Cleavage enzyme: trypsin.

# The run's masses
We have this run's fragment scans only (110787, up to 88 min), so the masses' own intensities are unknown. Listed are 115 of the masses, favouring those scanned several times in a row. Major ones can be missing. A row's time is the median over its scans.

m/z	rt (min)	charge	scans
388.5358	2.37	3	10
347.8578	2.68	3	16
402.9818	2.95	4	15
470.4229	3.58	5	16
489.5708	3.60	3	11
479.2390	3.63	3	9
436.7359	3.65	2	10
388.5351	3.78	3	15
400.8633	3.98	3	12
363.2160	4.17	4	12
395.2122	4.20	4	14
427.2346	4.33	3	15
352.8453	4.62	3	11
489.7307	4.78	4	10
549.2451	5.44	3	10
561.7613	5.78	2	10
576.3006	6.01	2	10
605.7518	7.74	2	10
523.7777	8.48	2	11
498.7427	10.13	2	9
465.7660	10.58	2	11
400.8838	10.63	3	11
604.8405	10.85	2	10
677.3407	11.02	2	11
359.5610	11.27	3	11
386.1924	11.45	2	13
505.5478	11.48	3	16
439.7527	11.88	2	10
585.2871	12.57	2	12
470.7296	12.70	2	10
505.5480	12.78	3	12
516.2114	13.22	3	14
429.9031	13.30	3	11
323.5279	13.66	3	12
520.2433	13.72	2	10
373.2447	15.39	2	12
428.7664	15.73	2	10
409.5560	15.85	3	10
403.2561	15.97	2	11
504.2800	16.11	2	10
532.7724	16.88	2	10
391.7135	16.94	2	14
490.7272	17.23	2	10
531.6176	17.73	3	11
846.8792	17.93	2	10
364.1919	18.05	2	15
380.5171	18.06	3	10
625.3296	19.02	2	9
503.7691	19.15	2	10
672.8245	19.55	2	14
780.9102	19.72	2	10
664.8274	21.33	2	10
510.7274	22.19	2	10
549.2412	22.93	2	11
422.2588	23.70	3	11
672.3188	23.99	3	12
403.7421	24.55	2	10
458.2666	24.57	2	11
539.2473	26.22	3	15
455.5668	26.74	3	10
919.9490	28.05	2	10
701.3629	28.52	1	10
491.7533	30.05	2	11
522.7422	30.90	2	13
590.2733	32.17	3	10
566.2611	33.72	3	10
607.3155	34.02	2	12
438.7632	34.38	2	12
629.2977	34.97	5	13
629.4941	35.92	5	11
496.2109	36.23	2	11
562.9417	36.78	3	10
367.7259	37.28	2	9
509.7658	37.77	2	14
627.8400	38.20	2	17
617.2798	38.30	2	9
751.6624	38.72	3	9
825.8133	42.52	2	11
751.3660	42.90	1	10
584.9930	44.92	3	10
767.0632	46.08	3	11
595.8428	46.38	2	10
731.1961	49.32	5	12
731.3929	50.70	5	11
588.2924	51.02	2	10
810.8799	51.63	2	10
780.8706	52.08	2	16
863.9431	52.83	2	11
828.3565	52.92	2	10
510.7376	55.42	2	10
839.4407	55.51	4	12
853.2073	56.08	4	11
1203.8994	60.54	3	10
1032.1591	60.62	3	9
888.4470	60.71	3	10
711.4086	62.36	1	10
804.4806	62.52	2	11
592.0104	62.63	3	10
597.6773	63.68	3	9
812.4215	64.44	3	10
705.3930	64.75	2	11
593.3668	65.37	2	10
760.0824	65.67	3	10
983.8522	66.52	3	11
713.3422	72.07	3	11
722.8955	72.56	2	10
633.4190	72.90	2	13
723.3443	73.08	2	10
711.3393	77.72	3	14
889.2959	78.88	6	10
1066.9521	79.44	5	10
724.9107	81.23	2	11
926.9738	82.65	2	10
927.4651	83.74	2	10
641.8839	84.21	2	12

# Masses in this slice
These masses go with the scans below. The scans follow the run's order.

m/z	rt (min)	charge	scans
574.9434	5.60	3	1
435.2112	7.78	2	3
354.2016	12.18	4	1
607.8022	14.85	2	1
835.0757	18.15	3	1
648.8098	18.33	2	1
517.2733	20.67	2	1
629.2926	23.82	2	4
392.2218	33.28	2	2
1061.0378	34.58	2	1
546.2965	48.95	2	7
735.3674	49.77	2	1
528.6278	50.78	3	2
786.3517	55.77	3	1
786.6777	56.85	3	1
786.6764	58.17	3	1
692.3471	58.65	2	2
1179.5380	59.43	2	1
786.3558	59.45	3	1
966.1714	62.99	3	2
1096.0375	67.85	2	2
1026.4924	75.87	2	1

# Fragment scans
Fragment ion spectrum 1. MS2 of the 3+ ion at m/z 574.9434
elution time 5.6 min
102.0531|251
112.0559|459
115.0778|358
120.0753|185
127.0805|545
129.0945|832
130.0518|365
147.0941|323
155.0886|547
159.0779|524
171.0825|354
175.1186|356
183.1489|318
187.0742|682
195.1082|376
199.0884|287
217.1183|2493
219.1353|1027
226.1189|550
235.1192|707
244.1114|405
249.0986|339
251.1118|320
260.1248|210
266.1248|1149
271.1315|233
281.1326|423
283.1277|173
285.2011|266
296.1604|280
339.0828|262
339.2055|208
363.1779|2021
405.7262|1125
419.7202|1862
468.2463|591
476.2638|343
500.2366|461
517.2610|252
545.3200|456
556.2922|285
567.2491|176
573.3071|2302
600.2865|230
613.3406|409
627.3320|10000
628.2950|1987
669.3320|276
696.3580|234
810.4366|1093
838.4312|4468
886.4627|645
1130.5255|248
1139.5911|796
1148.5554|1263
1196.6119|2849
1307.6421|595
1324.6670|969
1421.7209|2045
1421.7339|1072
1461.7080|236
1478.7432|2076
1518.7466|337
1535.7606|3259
Ion assignments: y16 1535.7606 | y12 1196.6119 | y15 1478.7432 | y14 1421.7209 | y7-NH3^2 363.1779 | y13 1324.6670 | y11 1139.5911 | y13-NH3 1307.6421 | a2 159.0779 | y6 613.3406 | y1 175.1186 | y16-NH3 1518.7466 | y15-NH3 1461.7080
Suggested sequence: GEGGPQGPRGSEGPQGVR isolated at M+1
Match probability: 0.70
Other possibilities: GEGGPQ[+0.9840]GPRGSEGPQGVR (confidence 0.05)
Either deamidation, or the instrument picked a heavier isotope.

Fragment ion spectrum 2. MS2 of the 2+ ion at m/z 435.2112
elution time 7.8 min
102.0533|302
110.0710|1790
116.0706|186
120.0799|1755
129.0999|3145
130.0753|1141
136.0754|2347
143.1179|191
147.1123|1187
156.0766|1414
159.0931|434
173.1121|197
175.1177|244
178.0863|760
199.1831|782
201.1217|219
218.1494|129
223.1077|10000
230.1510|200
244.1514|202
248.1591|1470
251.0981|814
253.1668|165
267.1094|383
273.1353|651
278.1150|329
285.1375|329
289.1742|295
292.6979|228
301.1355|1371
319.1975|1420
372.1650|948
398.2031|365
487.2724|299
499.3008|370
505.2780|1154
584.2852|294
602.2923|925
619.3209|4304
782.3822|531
Ion assignments: a2 223.1077 | y5 619.3209 | Y immonium 136.0754 | y2 248.1591 | y3 319.1975 | y1 147.1123 | y4 505.2780 | int(NWA) 372.1650 | y5-NH3 602.2923 | b2 251.0981 | y6 782.3822 | W immonium 159.0931 | int(YN) 278.1150 | y4-H2O 487.2724 | y2-H2O 230.1510
Suggested sequence: SYNWATK
Match probability: 0.99

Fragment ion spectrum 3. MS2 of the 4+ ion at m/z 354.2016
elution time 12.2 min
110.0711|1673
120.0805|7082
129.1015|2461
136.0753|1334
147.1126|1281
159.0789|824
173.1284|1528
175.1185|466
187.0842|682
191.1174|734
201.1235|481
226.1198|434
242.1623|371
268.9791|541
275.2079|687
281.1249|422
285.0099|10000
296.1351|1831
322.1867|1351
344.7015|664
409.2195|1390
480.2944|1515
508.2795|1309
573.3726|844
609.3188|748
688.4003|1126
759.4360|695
Ion assignments: F immonium 120.0805 | y1-H2O 129.1015 | b3 296.1351 | H immonium 110.0711 | b4 409.2195 | int(AHL) 322.1867 | y1 147.1126 | y6 688.4003 | y5 573.3726 | b2 159.0789 | y7 759.4360 | y2 275.2079 | y6^2 344.7015
Suggested sequence: SAHLVFADANIKK
Match probability: 0.99

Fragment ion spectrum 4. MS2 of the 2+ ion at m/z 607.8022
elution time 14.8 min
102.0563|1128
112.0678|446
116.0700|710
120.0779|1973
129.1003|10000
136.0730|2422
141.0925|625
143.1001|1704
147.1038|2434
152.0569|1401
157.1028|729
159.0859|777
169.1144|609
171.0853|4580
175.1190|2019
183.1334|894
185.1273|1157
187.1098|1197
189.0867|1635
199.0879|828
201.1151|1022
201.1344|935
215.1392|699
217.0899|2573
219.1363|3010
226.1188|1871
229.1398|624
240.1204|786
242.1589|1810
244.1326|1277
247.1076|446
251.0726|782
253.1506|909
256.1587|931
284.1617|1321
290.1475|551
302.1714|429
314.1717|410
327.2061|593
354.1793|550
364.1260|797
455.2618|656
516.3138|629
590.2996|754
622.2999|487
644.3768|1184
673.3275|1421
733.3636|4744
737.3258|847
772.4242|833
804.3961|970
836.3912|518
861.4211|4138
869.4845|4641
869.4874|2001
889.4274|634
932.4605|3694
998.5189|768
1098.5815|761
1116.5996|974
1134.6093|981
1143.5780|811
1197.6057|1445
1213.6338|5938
Ion assignments: y7 869.4845 | y1 175.1190 | a2 189.0867 | y5 644.3768 | E immonium 102.0563 | y6 772.4242 | y8 998.5189 | y4 516.3138 | y2 290.1475 | y5-NH3^2 314.1717
Suggested sequence: SEEPQQLIDR
Match probability: 0.90

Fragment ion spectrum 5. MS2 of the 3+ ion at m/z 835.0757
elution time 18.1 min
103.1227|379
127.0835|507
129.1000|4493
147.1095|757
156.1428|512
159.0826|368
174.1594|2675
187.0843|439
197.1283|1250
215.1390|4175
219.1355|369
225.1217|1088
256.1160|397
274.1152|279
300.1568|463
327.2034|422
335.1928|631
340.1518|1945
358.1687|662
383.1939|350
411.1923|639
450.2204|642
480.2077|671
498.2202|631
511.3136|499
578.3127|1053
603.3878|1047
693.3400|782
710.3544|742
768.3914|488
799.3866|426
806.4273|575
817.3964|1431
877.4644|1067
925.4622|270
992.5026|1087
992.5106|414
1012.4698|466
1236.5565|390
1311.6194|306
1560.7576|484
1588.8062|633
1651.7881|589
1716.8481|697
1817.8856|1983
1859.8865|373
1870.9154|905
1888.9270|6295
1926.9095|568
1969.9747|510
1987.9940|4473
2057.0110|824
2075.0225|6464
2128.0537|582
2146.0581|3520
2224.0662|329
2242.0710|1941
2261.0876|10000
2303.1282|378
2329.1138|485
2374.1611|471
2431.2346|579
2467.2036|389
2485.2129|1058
Ion assignments: y22 2261.0876 | y20 2075.0225 | y18 1888.9270 | y19 1987.9940 | a2 215.1390 | y21 2146.0581 | y17 1817.8856 | b3-H2O 340.1518 | b2-H2O 225.1217 | y8 877.4644 | y5 578.3127 | y18-H2O 1870.9154 | y20-H2O 2057.0110 | y6 693.3400 | y16 1716.8481 | y4 450.2204 | b4-H2O 411.1923 | y3 335.1928 | b5-H2O 498.2202 | y21-H2O 2128.0537 | y7 806.4273 | y19-H2O 1969.9747 | y15 1560.7576 | y23 2374.1611 | int(IDA) 300.1568 | y11 1236.5565
Suggested sequence: EIDASVATRPAGVDEDALDKDSTK
Match probability: 0.99

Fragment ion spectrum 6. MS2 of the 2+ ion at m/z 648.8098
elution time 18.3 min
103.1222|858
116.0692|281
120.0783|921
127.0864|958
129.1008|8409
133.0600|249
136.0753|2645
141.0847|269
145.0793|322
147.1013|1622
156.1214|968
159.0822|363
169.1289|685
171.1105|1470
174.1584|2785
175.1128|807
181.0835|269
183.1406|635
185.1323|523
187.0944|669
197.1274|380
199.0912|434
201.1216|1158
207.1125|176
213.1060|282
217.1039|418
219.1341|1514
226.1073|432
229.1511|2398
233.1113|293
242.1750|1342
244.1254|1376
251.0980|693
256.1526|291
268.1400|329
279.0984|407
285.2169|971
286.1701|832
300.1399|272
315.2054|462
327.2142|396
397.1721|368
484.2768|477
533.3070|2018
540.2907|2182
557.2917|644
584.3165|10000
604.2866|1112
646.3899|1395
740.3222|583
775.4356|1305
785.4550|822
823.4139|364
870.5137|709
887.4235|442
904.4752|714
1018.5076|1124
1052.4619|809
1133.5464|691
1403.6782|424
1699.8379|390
Ion assignments: Y immonium 136.0753 | y5 533.3070 | y6 646.3899 | y7 775.4356 | y8 904.4752 | y10 1133.5464 | b2 279.0984
Suggested sequence: YDNEEIGSLTR
Match probability: 0.95

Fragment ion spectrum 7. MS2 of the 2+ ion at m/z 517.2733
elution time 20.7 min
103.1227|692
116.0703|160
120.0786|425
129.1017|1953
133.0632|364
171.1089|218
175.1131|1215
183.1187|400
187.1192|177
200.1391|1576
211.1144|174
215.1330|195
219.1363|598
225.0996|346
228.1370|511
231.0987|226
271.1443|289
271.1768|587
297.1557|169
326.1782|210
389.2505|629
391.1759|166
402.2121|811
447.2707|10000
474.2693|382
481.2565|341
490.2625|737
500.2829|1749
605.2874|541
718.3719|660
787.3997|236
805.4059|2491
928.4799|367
Ion assignments: y7 805.4059 | a2 200.1391 | y4 490.2625 | y6 718.3719 | y5 605.2874 | b2 228.1370 | y7-H2O 787.3997 | b3-H2O 297.1557
Suggested sequence: NLSLDVSER isolated at M+1
Match probability: 0.99

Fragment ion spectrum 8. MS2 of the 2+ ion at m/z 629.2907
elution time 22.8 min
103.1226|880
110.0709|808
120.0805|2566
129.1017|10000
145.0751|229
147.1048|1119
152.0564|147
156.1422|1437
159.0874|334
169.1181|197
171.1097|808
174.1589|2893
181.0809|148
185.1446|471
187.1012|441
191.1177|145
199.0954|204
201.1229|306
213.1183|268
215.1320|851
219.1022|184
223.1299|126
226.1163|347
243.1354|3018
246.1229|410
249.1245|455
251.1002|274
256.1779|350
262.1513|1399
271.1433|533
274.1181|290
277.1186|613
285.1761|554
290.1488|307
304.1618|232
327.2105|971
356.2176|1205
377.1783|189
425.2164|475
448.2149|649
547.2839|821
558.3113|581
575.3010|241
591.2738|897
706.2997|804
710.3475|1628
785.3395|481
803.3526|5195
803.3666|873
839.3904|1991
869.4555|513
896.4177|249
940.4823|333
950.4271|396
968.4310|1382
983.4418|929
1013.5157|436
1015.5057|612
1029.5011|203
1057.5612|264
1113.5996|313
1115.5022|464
Ion assignments: F immonium 120.0805 | y7 839.3904 | y6 710.3475 | y2 262.1513 | y8 968.4310 | y5 547.2839 | y4 448.2149 | y9 1115.5022 | y8-H2O 950.4271 | b3 290.1488 | y3 377.1783
Suggested sequence: AAFEEYVADSR
Match probability: 0.99

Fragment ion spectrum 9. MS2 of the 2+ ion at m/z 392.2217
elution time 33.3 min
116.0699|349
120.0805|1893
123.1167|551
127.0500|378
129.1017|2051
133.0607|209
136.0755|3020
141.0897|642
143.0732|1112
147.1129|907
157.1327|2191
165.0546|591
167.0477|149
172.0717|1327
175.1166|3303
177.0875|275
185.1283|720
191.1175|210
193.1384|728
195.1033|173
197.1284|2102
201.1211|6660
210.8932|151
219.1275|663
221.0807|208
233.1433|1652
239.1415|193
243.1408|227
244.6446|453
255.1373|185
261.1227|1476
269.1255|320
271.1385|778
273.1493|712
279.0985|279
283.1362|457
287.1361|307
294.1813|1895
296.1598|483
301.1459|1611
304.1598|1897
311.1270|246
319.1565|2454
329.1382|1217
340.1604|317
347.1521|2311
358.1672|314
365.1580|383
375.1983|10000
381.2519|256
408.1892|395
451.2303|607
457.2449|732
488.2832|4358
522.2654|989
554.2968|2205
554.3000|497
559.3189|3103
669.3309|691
Ion assignments: y3 375.1983 | y4 488.2832 | y1 175.1166 | y5 559.3189 | a2 197.1284 | y2 304.1598 | b3 296.1598 | y4^2 244.6446 | y3-NH3 358.1672 | y2-NH3 287.1361
Suggested sequence: [-17.0265]-QLALAER
Match probability: 0.98

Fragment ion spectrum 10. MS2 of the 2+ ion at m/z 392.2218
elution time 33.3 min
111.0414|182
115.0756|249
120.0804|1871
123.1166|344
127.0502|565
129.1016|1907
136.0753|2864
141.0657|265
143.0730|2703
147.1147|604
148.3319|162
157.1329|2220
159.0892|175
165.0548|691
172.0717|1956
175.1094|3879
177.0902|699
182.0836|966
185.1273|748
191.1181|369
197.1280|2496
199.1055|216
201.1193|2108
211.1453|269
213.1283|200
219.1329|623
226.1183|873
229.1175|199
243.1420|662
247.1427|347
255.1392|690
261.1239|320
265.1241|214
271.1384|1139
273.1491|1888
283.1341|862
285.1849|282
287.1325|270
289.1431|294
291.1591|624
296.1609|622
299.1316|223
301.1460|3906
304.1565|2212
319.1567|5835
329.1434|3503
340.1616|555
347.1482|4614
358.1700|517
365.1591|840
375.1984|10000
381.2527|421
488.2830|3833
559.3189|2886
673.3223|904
Same precursor as scan 9 and at about the same time. Recurring here: that scan's b3, y3, y4 and y5.
Ion assignments: y3 375.1984 | y4 488.2830 | y5 559.3189 | a2 197.1280 | b3 296.1609 | y3-NH3 358.1700 | y2-NH3 287.1325
Suggested sequence: [-17.0265]-QLALAER
Match probability: 0.95

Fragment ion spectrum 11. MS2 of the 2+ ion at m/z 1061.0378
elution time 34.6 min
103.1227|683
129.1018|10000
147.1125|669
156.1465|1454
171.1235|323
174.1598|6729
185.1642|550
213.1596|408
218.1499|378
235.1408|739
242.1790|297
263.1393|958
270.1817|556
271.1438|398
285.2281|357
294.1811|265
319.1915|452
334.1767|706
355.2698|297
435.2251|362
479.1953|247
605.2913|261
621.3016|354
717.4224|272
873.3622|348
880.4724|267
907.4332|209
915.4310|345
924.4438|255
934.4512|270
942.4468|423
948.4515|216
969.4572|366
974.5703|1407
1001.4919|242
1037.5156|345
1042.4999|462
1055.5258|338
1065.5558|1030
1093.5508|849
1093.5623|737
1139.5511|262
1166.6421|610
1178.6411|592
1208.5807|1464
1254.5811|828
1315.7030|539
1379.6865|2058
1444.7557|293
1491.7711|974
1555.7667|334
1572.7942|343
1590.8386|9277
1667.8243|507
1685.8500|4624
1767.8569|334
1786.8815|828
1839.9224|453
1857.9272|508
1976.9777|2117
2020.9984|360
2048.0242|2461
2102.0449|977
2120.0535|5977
Ion assignments: y1-H2O 129.1018 | b2 263.1393 | a2 235.1408 | b3 334.1767 | y1 147.1125 | b18-NH3^2 942.4468 | y2 218.1499 | b4 435.2251 | y17-NH3 1767.8569 | y19-NH3^2 1001.4919
Suggested sequence: VYATPGNEKHGQFAADLTAK isolated at M+3
Match probability: 0.45

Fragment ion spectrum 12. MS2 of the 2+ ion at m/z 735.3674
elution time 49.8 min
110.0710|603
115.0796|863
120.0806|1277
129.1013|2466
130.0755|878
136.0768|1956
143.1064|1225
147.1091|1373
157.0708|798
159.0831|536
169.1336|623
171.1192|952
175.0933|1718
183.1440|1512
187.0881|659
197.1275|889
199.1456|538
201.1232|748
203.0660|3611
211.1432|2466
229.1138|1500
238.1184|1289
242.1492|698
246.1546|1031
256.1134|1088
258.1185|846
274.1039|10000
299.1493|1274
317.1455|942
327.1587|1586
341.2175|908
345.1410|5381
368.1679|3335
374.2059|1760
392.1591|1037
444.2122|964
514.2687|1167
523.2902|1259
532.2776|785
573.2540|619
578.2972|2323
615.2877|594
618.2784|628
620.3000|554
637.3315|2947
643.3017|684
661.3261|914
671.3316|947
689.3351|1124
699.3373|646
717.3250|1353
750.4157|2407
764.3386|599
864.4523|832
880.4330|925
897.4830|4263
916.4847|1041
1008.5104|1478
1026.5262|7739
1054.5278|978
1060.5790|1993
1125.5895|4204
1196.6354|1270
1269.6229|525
Ion assignments: b3 274.1039 | y8 1026.5262 | b4 345.1410 | y7 897.4830 | y9 1125.5895 | b2 203.0660 | y5 637.3315 | y1-H2O 129.1013 | y6 750.4157 | Y immonium 136.0768 | y8-H2O 1008.5104 | F immonium 120.0806 | y10 1196.6354 | y4 523.2902 | int(NNY) 392.1591 | b5 444.2122 | a4 317.1455 | int(AAV) 242.1492 | b6 573.2540 | y5-NH3 620.3000
Suggested sequence: SDAAVEFINNYVK
Match probability: 0.99

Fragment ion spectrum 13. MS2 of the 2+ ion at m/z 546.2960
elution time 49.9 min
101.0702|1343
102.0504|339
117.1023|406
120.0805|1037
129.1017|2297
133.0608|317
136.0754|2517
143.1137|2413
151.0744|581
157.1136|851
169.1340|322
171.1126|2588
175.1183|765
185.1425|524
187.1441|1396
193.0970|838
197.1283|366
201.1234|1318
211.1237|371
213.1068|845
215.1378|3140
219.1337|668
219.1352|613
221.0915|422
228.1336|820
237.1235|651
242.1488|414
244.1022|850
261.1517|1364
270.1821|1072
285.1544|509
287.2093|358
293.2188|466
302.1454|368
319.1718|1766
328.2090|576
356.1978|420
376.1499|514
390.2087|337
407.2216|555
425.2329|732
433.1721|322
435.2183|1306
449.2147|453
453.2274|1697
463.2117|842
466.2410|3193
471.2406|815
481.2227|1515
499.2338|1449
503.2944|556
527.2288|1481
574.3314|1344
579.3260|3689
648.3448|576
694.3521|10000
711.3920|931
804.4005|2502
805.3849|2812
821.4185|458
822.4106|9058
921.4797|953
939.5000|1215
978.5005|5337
Ion assignments: y6 694.3521 | y7 822.4106 | y9 978.5005 | y5 579.3260 | y4 466.2410 | y7-NH3 805.3849 | b2 171.1126 | y7-H2O 804.4005 | y3 319.1718 | Q immonium 101.0702 | b3 270.1821 | F immonium 120.0805 | y8 921.4797 | int(VQ) 228.1336 | y1 175.1183 | int(GVQ) 285.1544 | y4-NH3 449.2147 | y3-NH3 302.1454
Suggested sequence: LGVQDLFGSR
Match probability: 0.99

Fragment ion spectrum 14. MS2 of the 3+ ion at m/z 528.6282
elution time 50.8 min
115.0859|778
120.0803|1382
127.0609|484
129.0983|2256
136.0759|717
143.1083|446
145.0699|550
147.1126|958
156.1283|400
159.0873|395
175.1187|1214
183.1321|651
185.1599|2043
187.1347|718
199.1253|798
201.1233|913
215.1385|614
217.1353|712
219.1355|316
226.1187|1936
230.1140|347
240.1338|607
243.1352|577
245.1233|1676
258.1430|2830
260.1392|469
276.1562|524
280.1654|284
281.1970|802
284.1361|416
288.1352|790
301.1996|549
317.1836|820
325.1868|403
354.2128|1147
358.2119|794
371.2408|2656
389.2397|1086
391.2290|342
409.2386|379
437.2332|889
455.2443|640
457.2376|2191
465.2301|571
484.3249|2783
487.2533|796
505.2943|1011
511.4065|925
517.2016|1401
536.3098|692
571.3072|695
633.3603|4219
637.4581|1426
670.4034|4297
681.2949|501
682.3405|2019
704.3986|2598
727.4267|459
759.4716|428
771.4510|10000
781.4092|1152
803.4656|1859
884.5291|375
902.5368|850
Ion assignments: y5 633.3603 | y2-H2O 258.1430 | y6 704.3986 | b6 682.3405 | y7 803.4656 | F immonium 120.0803 | b7 781.4092 | y3 389.2397 | y1 147.1126 | y8 902.5368 | y5^2 317.1836 | int(PFLE) 487.2533 | int(PFL) 358.2119 | y4 536.3098 | y2 276.1562 | int(PQV) 325.1868 | y8-H2O 884.5291
Suggested sequence: LVEDPQVVAPFLEK
Match probability: 0.99

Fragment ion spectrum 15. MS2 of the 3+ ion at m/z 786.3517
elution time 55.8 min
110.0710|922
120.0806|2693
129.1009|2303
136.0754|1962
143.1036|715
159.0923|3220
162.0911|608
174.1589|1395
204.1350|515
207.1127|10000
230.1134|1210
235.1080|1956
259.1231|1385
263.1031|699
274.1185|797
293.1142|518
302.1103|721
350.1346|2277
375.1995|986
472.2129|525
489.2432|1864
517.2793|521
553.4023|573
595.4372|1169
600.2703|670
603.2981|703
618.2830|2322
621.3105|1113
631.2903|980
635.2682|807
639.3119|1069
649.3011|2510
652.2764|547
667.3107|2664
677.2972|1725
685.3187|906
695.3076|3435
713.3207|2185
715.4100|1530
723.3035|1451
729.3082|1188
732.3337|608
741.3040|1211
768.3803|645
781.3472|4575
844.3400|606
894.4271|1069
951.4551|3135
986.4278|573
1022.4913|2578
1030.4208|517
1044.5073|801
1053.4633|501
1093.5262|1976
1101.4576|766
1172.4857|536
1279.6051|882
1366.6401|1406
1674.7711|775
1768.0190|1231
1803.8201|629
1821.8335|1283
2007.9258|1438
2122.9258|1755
Ion assignments: a2 207.1127 | y7 781.3472 | W immonium 159.0923 | y9 951.4551 | F immonium 120.0806 | y10 1022.4913 | y6 618.2830 | y1-H2O 129.1009 | b3 350.1346 | y11 1093.5262 | Y immonium 136.0754 | b2 235.1080 | y5 489.2432 | y19 2122.9258 | b13-H2O^2 723.3035 | y18 2007.9258 | y13 1366.6401 | y17 1821.8335 | y8 894.4271 | y4 375.1995 | H immonium 110.0710 | y12 1279.6051 | int(SW) 274.1185 | y16 1674.7711 | int(FD) 263.1031 | y6-H2O 600.2703 | y17-H2O 1803.8201 | y5-NH3 472.2129 | int(YE) 293.1142 | y2 204.1350 | y19-NH3^2 1053.4633
Suggested sequence: SFDWFNGHSWAAGLYENGNGK
Match probability: 0.99

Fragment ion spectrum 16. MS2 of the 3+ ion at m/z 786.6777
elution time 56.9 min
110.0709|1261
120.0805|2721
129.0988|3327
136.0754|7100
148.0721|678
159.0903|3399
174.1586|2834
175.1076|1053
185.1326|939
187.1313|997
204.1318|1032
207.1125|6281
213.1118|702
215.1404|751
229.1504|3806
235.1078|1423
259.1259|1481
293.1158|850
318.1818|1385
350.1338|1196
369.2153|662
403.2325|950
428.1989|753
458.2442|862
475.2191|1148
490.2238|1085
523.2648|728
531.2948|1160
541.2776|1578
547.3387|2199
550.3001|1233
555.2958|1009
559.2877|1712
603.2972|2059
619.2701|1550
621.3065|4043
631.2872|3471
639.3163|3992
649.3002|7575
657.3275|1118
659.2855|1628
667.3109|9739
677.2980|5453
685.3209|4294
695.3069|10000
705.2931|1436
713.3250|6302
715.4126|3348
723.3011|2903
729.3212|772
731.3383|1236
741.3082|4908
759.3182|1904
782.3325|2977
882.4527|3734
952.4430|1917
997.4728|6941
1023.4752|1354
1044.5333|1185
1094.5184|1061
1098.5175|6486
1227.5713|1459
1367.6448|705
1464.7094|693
Compared with scan 15, this peptide measures about 0.98 Da heavier. Shared peaks include that scan's b2, b3 and y2. Shifted by that mass: scan 15's y5 to 490.2238, y6 to 619.2701, y7 to 782.3325, y9 to 952.4430, y10 to 1023.4752.
Ion assignments: Y immonium 136.0754 | a2 207.1125 | W immonium 159.0903 | y7 782.3325 | b13-H2O^2 723.3011 | F immonium 120.0805 | y9 952.4430 | b11-H2O^2 659.2855 | y6 619.2701 | b2 235.1078 | y3 318.1818 | y10 1023.4752 | H immonium 110.0709 | b3 350.1338 | y5 490.2238 | y11 1094.5184 | y2 204.1318 | y13 1367.6448
Suggested sequence: SFDWFNGHSWAAGLYEN[+0.9840]GNGK
Match probability: 0.70
Other possibilities: SFDWFNGHSWAAGLYENGN[+0.9840]GK (confidence 0.25)
These differ only in where the modification sits.

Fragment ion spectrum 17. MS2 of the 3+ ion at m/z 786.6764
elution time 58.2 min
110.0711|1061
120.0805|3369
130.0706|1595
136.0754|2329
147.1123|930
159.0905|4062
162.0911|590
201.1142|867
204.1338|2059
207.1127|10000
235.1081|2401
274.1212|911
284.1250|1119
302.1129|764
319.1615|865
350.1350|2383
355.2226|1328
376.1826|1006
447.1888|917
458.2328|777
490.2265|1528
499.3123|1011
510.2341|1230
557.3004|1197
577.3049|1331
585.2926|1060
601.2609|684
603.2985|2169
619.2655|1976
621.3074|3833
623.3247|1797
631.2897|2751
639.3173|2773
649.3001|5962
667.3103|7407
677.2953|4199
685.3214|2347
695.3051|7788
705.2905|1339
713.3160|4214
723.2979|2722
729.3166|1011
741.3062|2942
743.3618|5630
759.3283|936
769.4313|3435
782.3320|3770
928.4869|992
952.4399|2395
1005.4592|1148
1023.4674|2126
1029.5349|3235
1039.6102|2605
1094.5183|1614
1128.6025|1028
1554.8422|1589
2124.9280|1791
Against scan 15, the neutral mass is about 0.97 Da heavier. Shared peaks include scan 15's b2, b3 and y2. Shifted by that mass: scan 15's y4 to 376.1826, y5 to 490.2265, y6 to 619.2655, y7 to 782.3320, y9 to 952.4399.
Ion assignments: a2 207.1127 | W immonium 159.0905 | y7 782.3320 | F immonium 120.0805 | b13-H2O^2 723.2979 | b2 235.1081 | y9 952.4399 | b3 350.1350 | Y immonium 136.0754 | y10 1023.4674 | y2 204.1338 | y6 619.2655 | y11 1094.5183 | y5 490.2265 | y10-H2O 1005.4592 | H immonium 110.0711 | y4 376.1826 | y1 147.1123 | y3 319.1615 | y6-H2O 601.2609
Suggested sequence: SFDWFNGHSWAAGLYENGN[+0.9840]GK
Match probability: 0.98

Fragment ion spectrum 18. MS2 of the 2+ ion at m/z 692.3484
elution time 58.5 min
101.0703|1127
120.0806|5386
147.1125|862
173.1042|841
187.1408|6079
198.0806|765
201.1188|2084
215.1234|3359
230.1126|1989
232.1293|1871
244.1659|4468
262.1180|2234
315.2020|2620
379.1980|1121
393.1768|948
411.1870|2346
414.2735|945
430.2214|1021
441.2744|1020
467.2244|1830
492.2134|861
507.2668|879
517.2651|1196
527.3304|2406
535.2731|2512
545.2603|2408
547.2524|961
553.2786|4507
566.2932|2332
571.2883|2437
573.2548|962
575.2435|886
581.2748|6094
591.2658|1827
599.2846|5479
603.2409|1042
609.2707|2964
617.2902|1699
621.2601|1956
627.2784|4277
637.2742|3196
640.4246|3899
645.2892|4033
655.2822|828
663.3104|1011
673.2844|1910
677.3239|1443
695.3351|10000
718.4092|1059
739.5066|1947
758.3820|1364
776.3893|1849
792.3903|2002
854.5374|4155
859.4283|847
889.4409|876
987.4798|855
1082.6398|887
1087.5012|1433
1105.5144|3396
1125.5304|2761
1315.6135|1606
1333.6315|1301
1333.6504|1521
Ion assignments: a2 187.1408 | F immonium 120.0806 | y2 232.1293 | b7 776.3893 | y5-NH3 591.2658 | b6 677.3239 | b7-H2O 758.3820 | Q immonium 101.0703 | y3 379.1980 | b9-H2O 987.4798 | b8-H2O 859.4283
Suggested sequence: TINSFNVTQFNV
Match probability: 0.80

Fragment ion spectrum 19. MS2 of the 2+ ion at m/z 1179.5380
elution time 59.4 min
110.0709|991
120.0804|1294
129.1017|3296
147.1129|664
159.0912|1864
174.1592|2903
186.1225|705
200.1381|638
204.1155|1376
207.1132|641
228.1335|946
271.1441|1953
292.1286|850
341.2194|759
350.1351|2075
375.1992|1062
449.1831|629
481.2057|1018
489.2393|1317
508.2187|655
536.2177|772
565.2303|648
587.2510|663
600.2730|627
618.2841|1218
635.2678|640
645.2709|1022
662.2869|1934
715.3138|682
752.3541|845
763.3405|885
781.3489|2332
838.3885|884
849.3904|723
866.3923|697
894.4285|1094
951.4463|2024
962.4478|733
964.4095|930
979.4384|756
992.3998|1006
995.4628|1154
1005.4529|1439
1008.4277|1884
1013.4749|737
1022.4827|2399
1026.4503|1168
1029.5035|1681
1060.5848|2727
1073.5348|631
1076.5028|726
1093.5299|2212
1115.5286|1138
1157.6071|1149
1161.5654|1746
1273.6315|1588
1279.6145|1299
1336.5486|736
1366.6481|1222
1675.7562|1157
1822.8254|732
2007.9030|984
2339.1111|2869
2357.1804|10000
Relative to scan 15, this peptide measures about 1.03 Da heavier. The peaks in common include scan 15's y6, y7, y8, y9, y10, y11, y12 and y13. Moved by the same mass: scan 15's y17 to 1822.8254.
Ion assignments: y1-H2O 129.1017 | y10 1022.4827 | y7 781.3489 | y11 1093.5299 | b3 350.1351 | y9 951.4463 | W immonium 159.0912 | y10-NH3 1005.4529 | y5 489.2393 | y12 1279.6145 | F immonium 120.0804 | y13 1366.6481 | y6 618.2841 | y16 1675.7562 | y8 894.4285 | y4 375.1992 | b8 992.3998 | H immonium 110.0709 | y7-H2O 763.3405 | y16^2 838.3885 | y14^2 752.3541 | b4 536.2177 | b11 1336.5486 | y17 1822.8254 | y11-NH3 1076.5028 | y2-H2O 186.1225 | y1 147.1129 | a4 508.2187 | a2 207.1132 | int(FDW) 449.1831 | y6-H2O 600.2730
Suggested sequence: SFDWFN[+0.9840]GHSWAAGLYENGNGK
Match probability: 0.90

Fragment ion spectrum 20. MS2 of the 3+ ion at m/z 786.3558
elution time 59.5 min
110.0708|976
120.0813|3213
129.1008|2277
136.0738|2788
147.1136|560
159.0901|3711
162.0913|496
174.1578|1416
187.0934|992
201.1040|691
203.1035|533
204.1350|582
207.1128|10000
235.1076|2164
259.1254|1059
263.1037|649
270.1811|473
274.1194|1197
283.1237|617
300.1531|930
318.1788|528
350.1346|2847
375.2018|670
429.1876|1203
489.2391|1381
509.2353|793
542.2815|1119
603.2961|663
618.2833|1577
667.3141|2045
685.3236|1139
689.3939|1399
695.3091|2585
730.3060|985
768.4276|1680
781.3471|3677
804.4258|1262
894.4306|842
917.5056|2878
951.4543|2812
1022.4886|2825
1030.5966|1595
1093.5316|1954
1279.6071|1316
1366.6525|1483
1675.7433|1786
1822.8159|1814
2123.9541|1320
Same precursor as scan 15, but 4 min later. Recurring here: that scan's y6, y7, y8, y9, y10, y11, y12 and y13.
Ion assignments: a2 207.1128 | W immonium 159.0901 | y7 781.3471 | F immonium 120.0813 | b3 350.1346 | y10 1022.4886 | y9 951.4543 | Y immonium 136.0738 | y1-H2O 129.1008 | b2 235.1076 | y11 1093.5316 | y6 618.2833 | y13 1366.6525 | y5 489.2391 | y12 1279.6071 | int(SW) 274.1194 | H immonium 110.0708 | y8 894.4306 | y4 375.2018 | int(FD) 263.1037 | y2 204.1350 | y1 147.1136 | y3 318.1788
Suggested sequence: SFDWFNGHSWAAGLYENGNGK
Match probability: 0.90

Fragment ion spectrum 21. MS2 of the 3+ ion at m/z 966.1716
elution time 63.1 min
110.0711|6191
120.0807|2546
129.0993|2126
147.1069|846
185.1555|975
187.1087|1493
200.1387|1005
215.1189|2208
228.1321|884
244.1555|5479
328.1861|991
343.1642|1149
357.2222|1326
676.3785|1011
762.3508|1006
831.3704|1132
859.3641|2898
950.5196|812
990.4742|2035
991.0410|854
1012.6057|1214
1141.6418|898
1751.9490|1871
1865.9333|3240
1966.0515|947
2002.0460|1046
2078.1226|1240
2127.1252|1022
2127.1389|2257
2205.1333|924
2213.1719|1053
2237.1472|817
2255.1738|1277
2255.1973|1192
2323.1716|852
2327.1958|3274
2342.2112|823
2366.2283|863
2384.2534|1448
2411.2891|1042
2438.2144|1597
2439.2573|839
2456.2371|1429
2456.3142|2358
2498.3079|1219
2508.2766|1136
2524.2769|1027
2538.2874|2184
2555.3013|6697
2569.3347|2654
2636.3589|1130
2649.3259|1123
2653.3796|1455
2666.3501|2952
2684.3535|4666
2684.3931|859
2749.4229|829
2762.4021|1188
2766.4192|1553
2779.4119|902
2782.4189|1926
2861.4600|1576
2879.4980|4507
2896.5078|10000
Ion assignments: p 2896.5078 | F immonium 120.0807 | y21-H2O 2456.3142 | y9 1012.6057 | y17 2002.0460 | y10 1141.6418 | y24 2749.4229
Suggested sequence: FSSTLM[+15.9949]VIKPEQSQYESLVNEIIPK
Match probability: 0.60

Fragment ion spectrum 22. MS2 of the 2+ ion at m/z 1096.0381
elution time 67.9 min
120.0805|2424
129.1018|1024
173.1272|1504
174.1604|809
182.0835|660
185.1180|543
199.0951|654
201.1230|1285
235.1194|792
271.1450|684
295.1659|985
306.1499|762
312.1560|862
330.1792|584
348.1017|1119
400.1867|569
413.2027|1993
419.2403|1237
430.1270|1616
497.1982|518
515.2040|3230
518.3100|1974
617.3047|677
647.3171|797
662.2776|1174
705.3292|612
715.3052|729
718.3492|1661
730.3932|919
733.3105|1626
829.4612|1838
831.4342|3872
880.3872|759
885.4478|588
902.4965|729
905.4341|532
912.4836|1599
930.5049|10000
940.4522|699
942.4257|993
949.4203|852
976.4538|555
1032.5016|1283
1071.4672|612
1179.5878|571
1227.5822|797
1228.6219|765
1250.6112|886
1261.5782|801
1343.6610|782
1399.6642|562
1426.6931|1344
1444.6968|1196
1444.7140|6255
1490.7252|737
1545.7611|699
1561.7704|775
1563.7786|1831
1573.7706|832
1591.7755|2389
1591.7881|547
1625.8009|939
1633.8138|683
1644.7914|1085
Ion assignments: b9 930.5049 | b14 1444.7140 | b8 831.4342 | F immonium 120.0805 | b15 1591.7755 | b4 413.2027 | int(PHAIV) 518.3100 | a15 1563.7786 | b7 718.3492 | b9-H2O 912.4836 | int(SL-CO) 173.1272 | b14-H2O 1426.6931 | int(SL) 201.1230 | int(PHAI) 419.2403 | int(PSNTDF) 662.2776 | b16-H2O 1644.7914 | y2 295.1659 | int(PVD) 312.1560 | b15-H2O 1573.7706 | y11 1261.5782 | b6 647.3171 | int(PH) 235.1194 | b12 1228.6219 | b18-NH3^2 940.4522 | int(PVDPHA) 617.3047 | y1 182.0835 | b17^2 905.4341
Suggested sequence: TPVDPHAIVPSNTDFAFSLY
Match probability: 0.98

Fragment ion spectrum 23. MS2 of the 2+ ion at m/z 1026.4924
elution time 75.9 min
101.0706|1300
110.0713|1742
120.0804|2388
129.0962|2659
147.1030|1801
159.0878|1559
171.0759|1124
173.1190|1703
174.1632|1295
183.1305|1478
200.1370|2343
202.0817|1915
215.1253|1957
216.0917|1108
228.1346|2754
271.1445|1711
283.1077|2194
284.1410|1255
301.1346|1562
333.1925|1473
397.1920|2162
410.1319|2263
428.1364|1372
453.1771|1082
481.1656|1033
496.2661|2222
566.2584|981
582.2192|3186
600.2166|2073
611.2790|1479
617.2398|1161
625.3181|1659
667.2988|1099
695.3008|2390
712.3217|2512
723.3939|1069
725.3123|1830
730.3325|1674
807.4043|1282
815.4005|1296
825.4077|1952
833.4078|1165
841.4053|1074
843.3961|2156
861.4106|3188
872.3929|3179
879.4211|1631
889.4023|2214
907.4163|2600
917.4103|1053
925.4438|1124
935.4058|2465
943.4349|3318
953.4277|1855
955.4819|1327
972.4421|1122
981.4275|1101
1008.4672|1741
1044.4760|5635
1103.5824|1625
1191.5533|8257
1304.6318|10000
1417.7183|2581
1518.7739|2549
Ion assignments: y10 1304.6318 | y9 1191.5533 | y8 1044.4760 | y7 943.4349 | b9 861.4106 | y6 872.3929 | y11 1417.7183 | y12 1518.7739 | F immonium 120.0804 | b9-H2O 843.3961 | y17-H2O^2 953.4277 | y5 725.3123 | b10 1008.4672 | b8-H2O 730.3325 | y4 611.2790 | y2 333.1925 | a1 101.0706 | b7-H2O 617.2398
Suggested sequence: QSCGSATILFTAFNDYWK
Match probability: 0.90

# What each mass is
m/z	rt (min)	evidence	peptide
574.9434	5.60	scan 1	GEGGPQGPRGSEGPQGVR isolated at M+1 (uncertain)
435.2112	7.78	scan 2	SYNWATK
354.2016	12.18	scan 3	SAHLVFADANIKK
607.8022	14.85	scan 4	SEEPQQLIDR
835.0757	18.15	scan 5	EIDASVATRPAGVDEDALDKDSTK
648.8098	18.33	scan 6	YDNEEIGSLTR
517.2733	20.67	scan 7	NLSLDVSER isolated at M+1
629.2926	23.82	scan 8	AAFEEYVADSR
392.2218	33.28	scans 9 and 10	[-17.0265]-QLALAER
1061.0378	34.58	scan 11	VYATPGNEKHGQFAADLTAK isolated at M+3 (only a guess)
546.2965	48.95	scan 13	LGVQDLFGSR
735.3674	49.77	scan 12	SDAAVEFINNYVK
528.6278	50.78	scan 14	LVEDPQVVAPFLEK
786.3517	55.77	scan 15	SFDWFNGHSWAAGLYENGNGK
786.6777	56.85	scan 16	SFDWFNGHSWAAGLYEN[+0.9840]GNGK (site uncertain)
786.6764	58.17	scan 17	SFDWFNGHSWAAGLYENGN[+0.9840]GK
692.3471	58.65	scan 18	TINSFNVTQFNV (uncertain)
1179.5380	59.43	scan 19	SFDWFN[+0.9840]GHSWAAGLYENGNGK
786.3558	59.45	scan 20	SFDWFNGHSWAAGLYENGNGK
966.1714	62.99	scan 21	FSSTLM[+15.9949]VIKPEQSQYESLVNEIIPK (uncertain)
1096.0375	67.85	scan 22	TPVDPHAIVPSNTDFAFSLY
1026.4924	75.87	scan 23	QSCGSATILFTAFNDYWK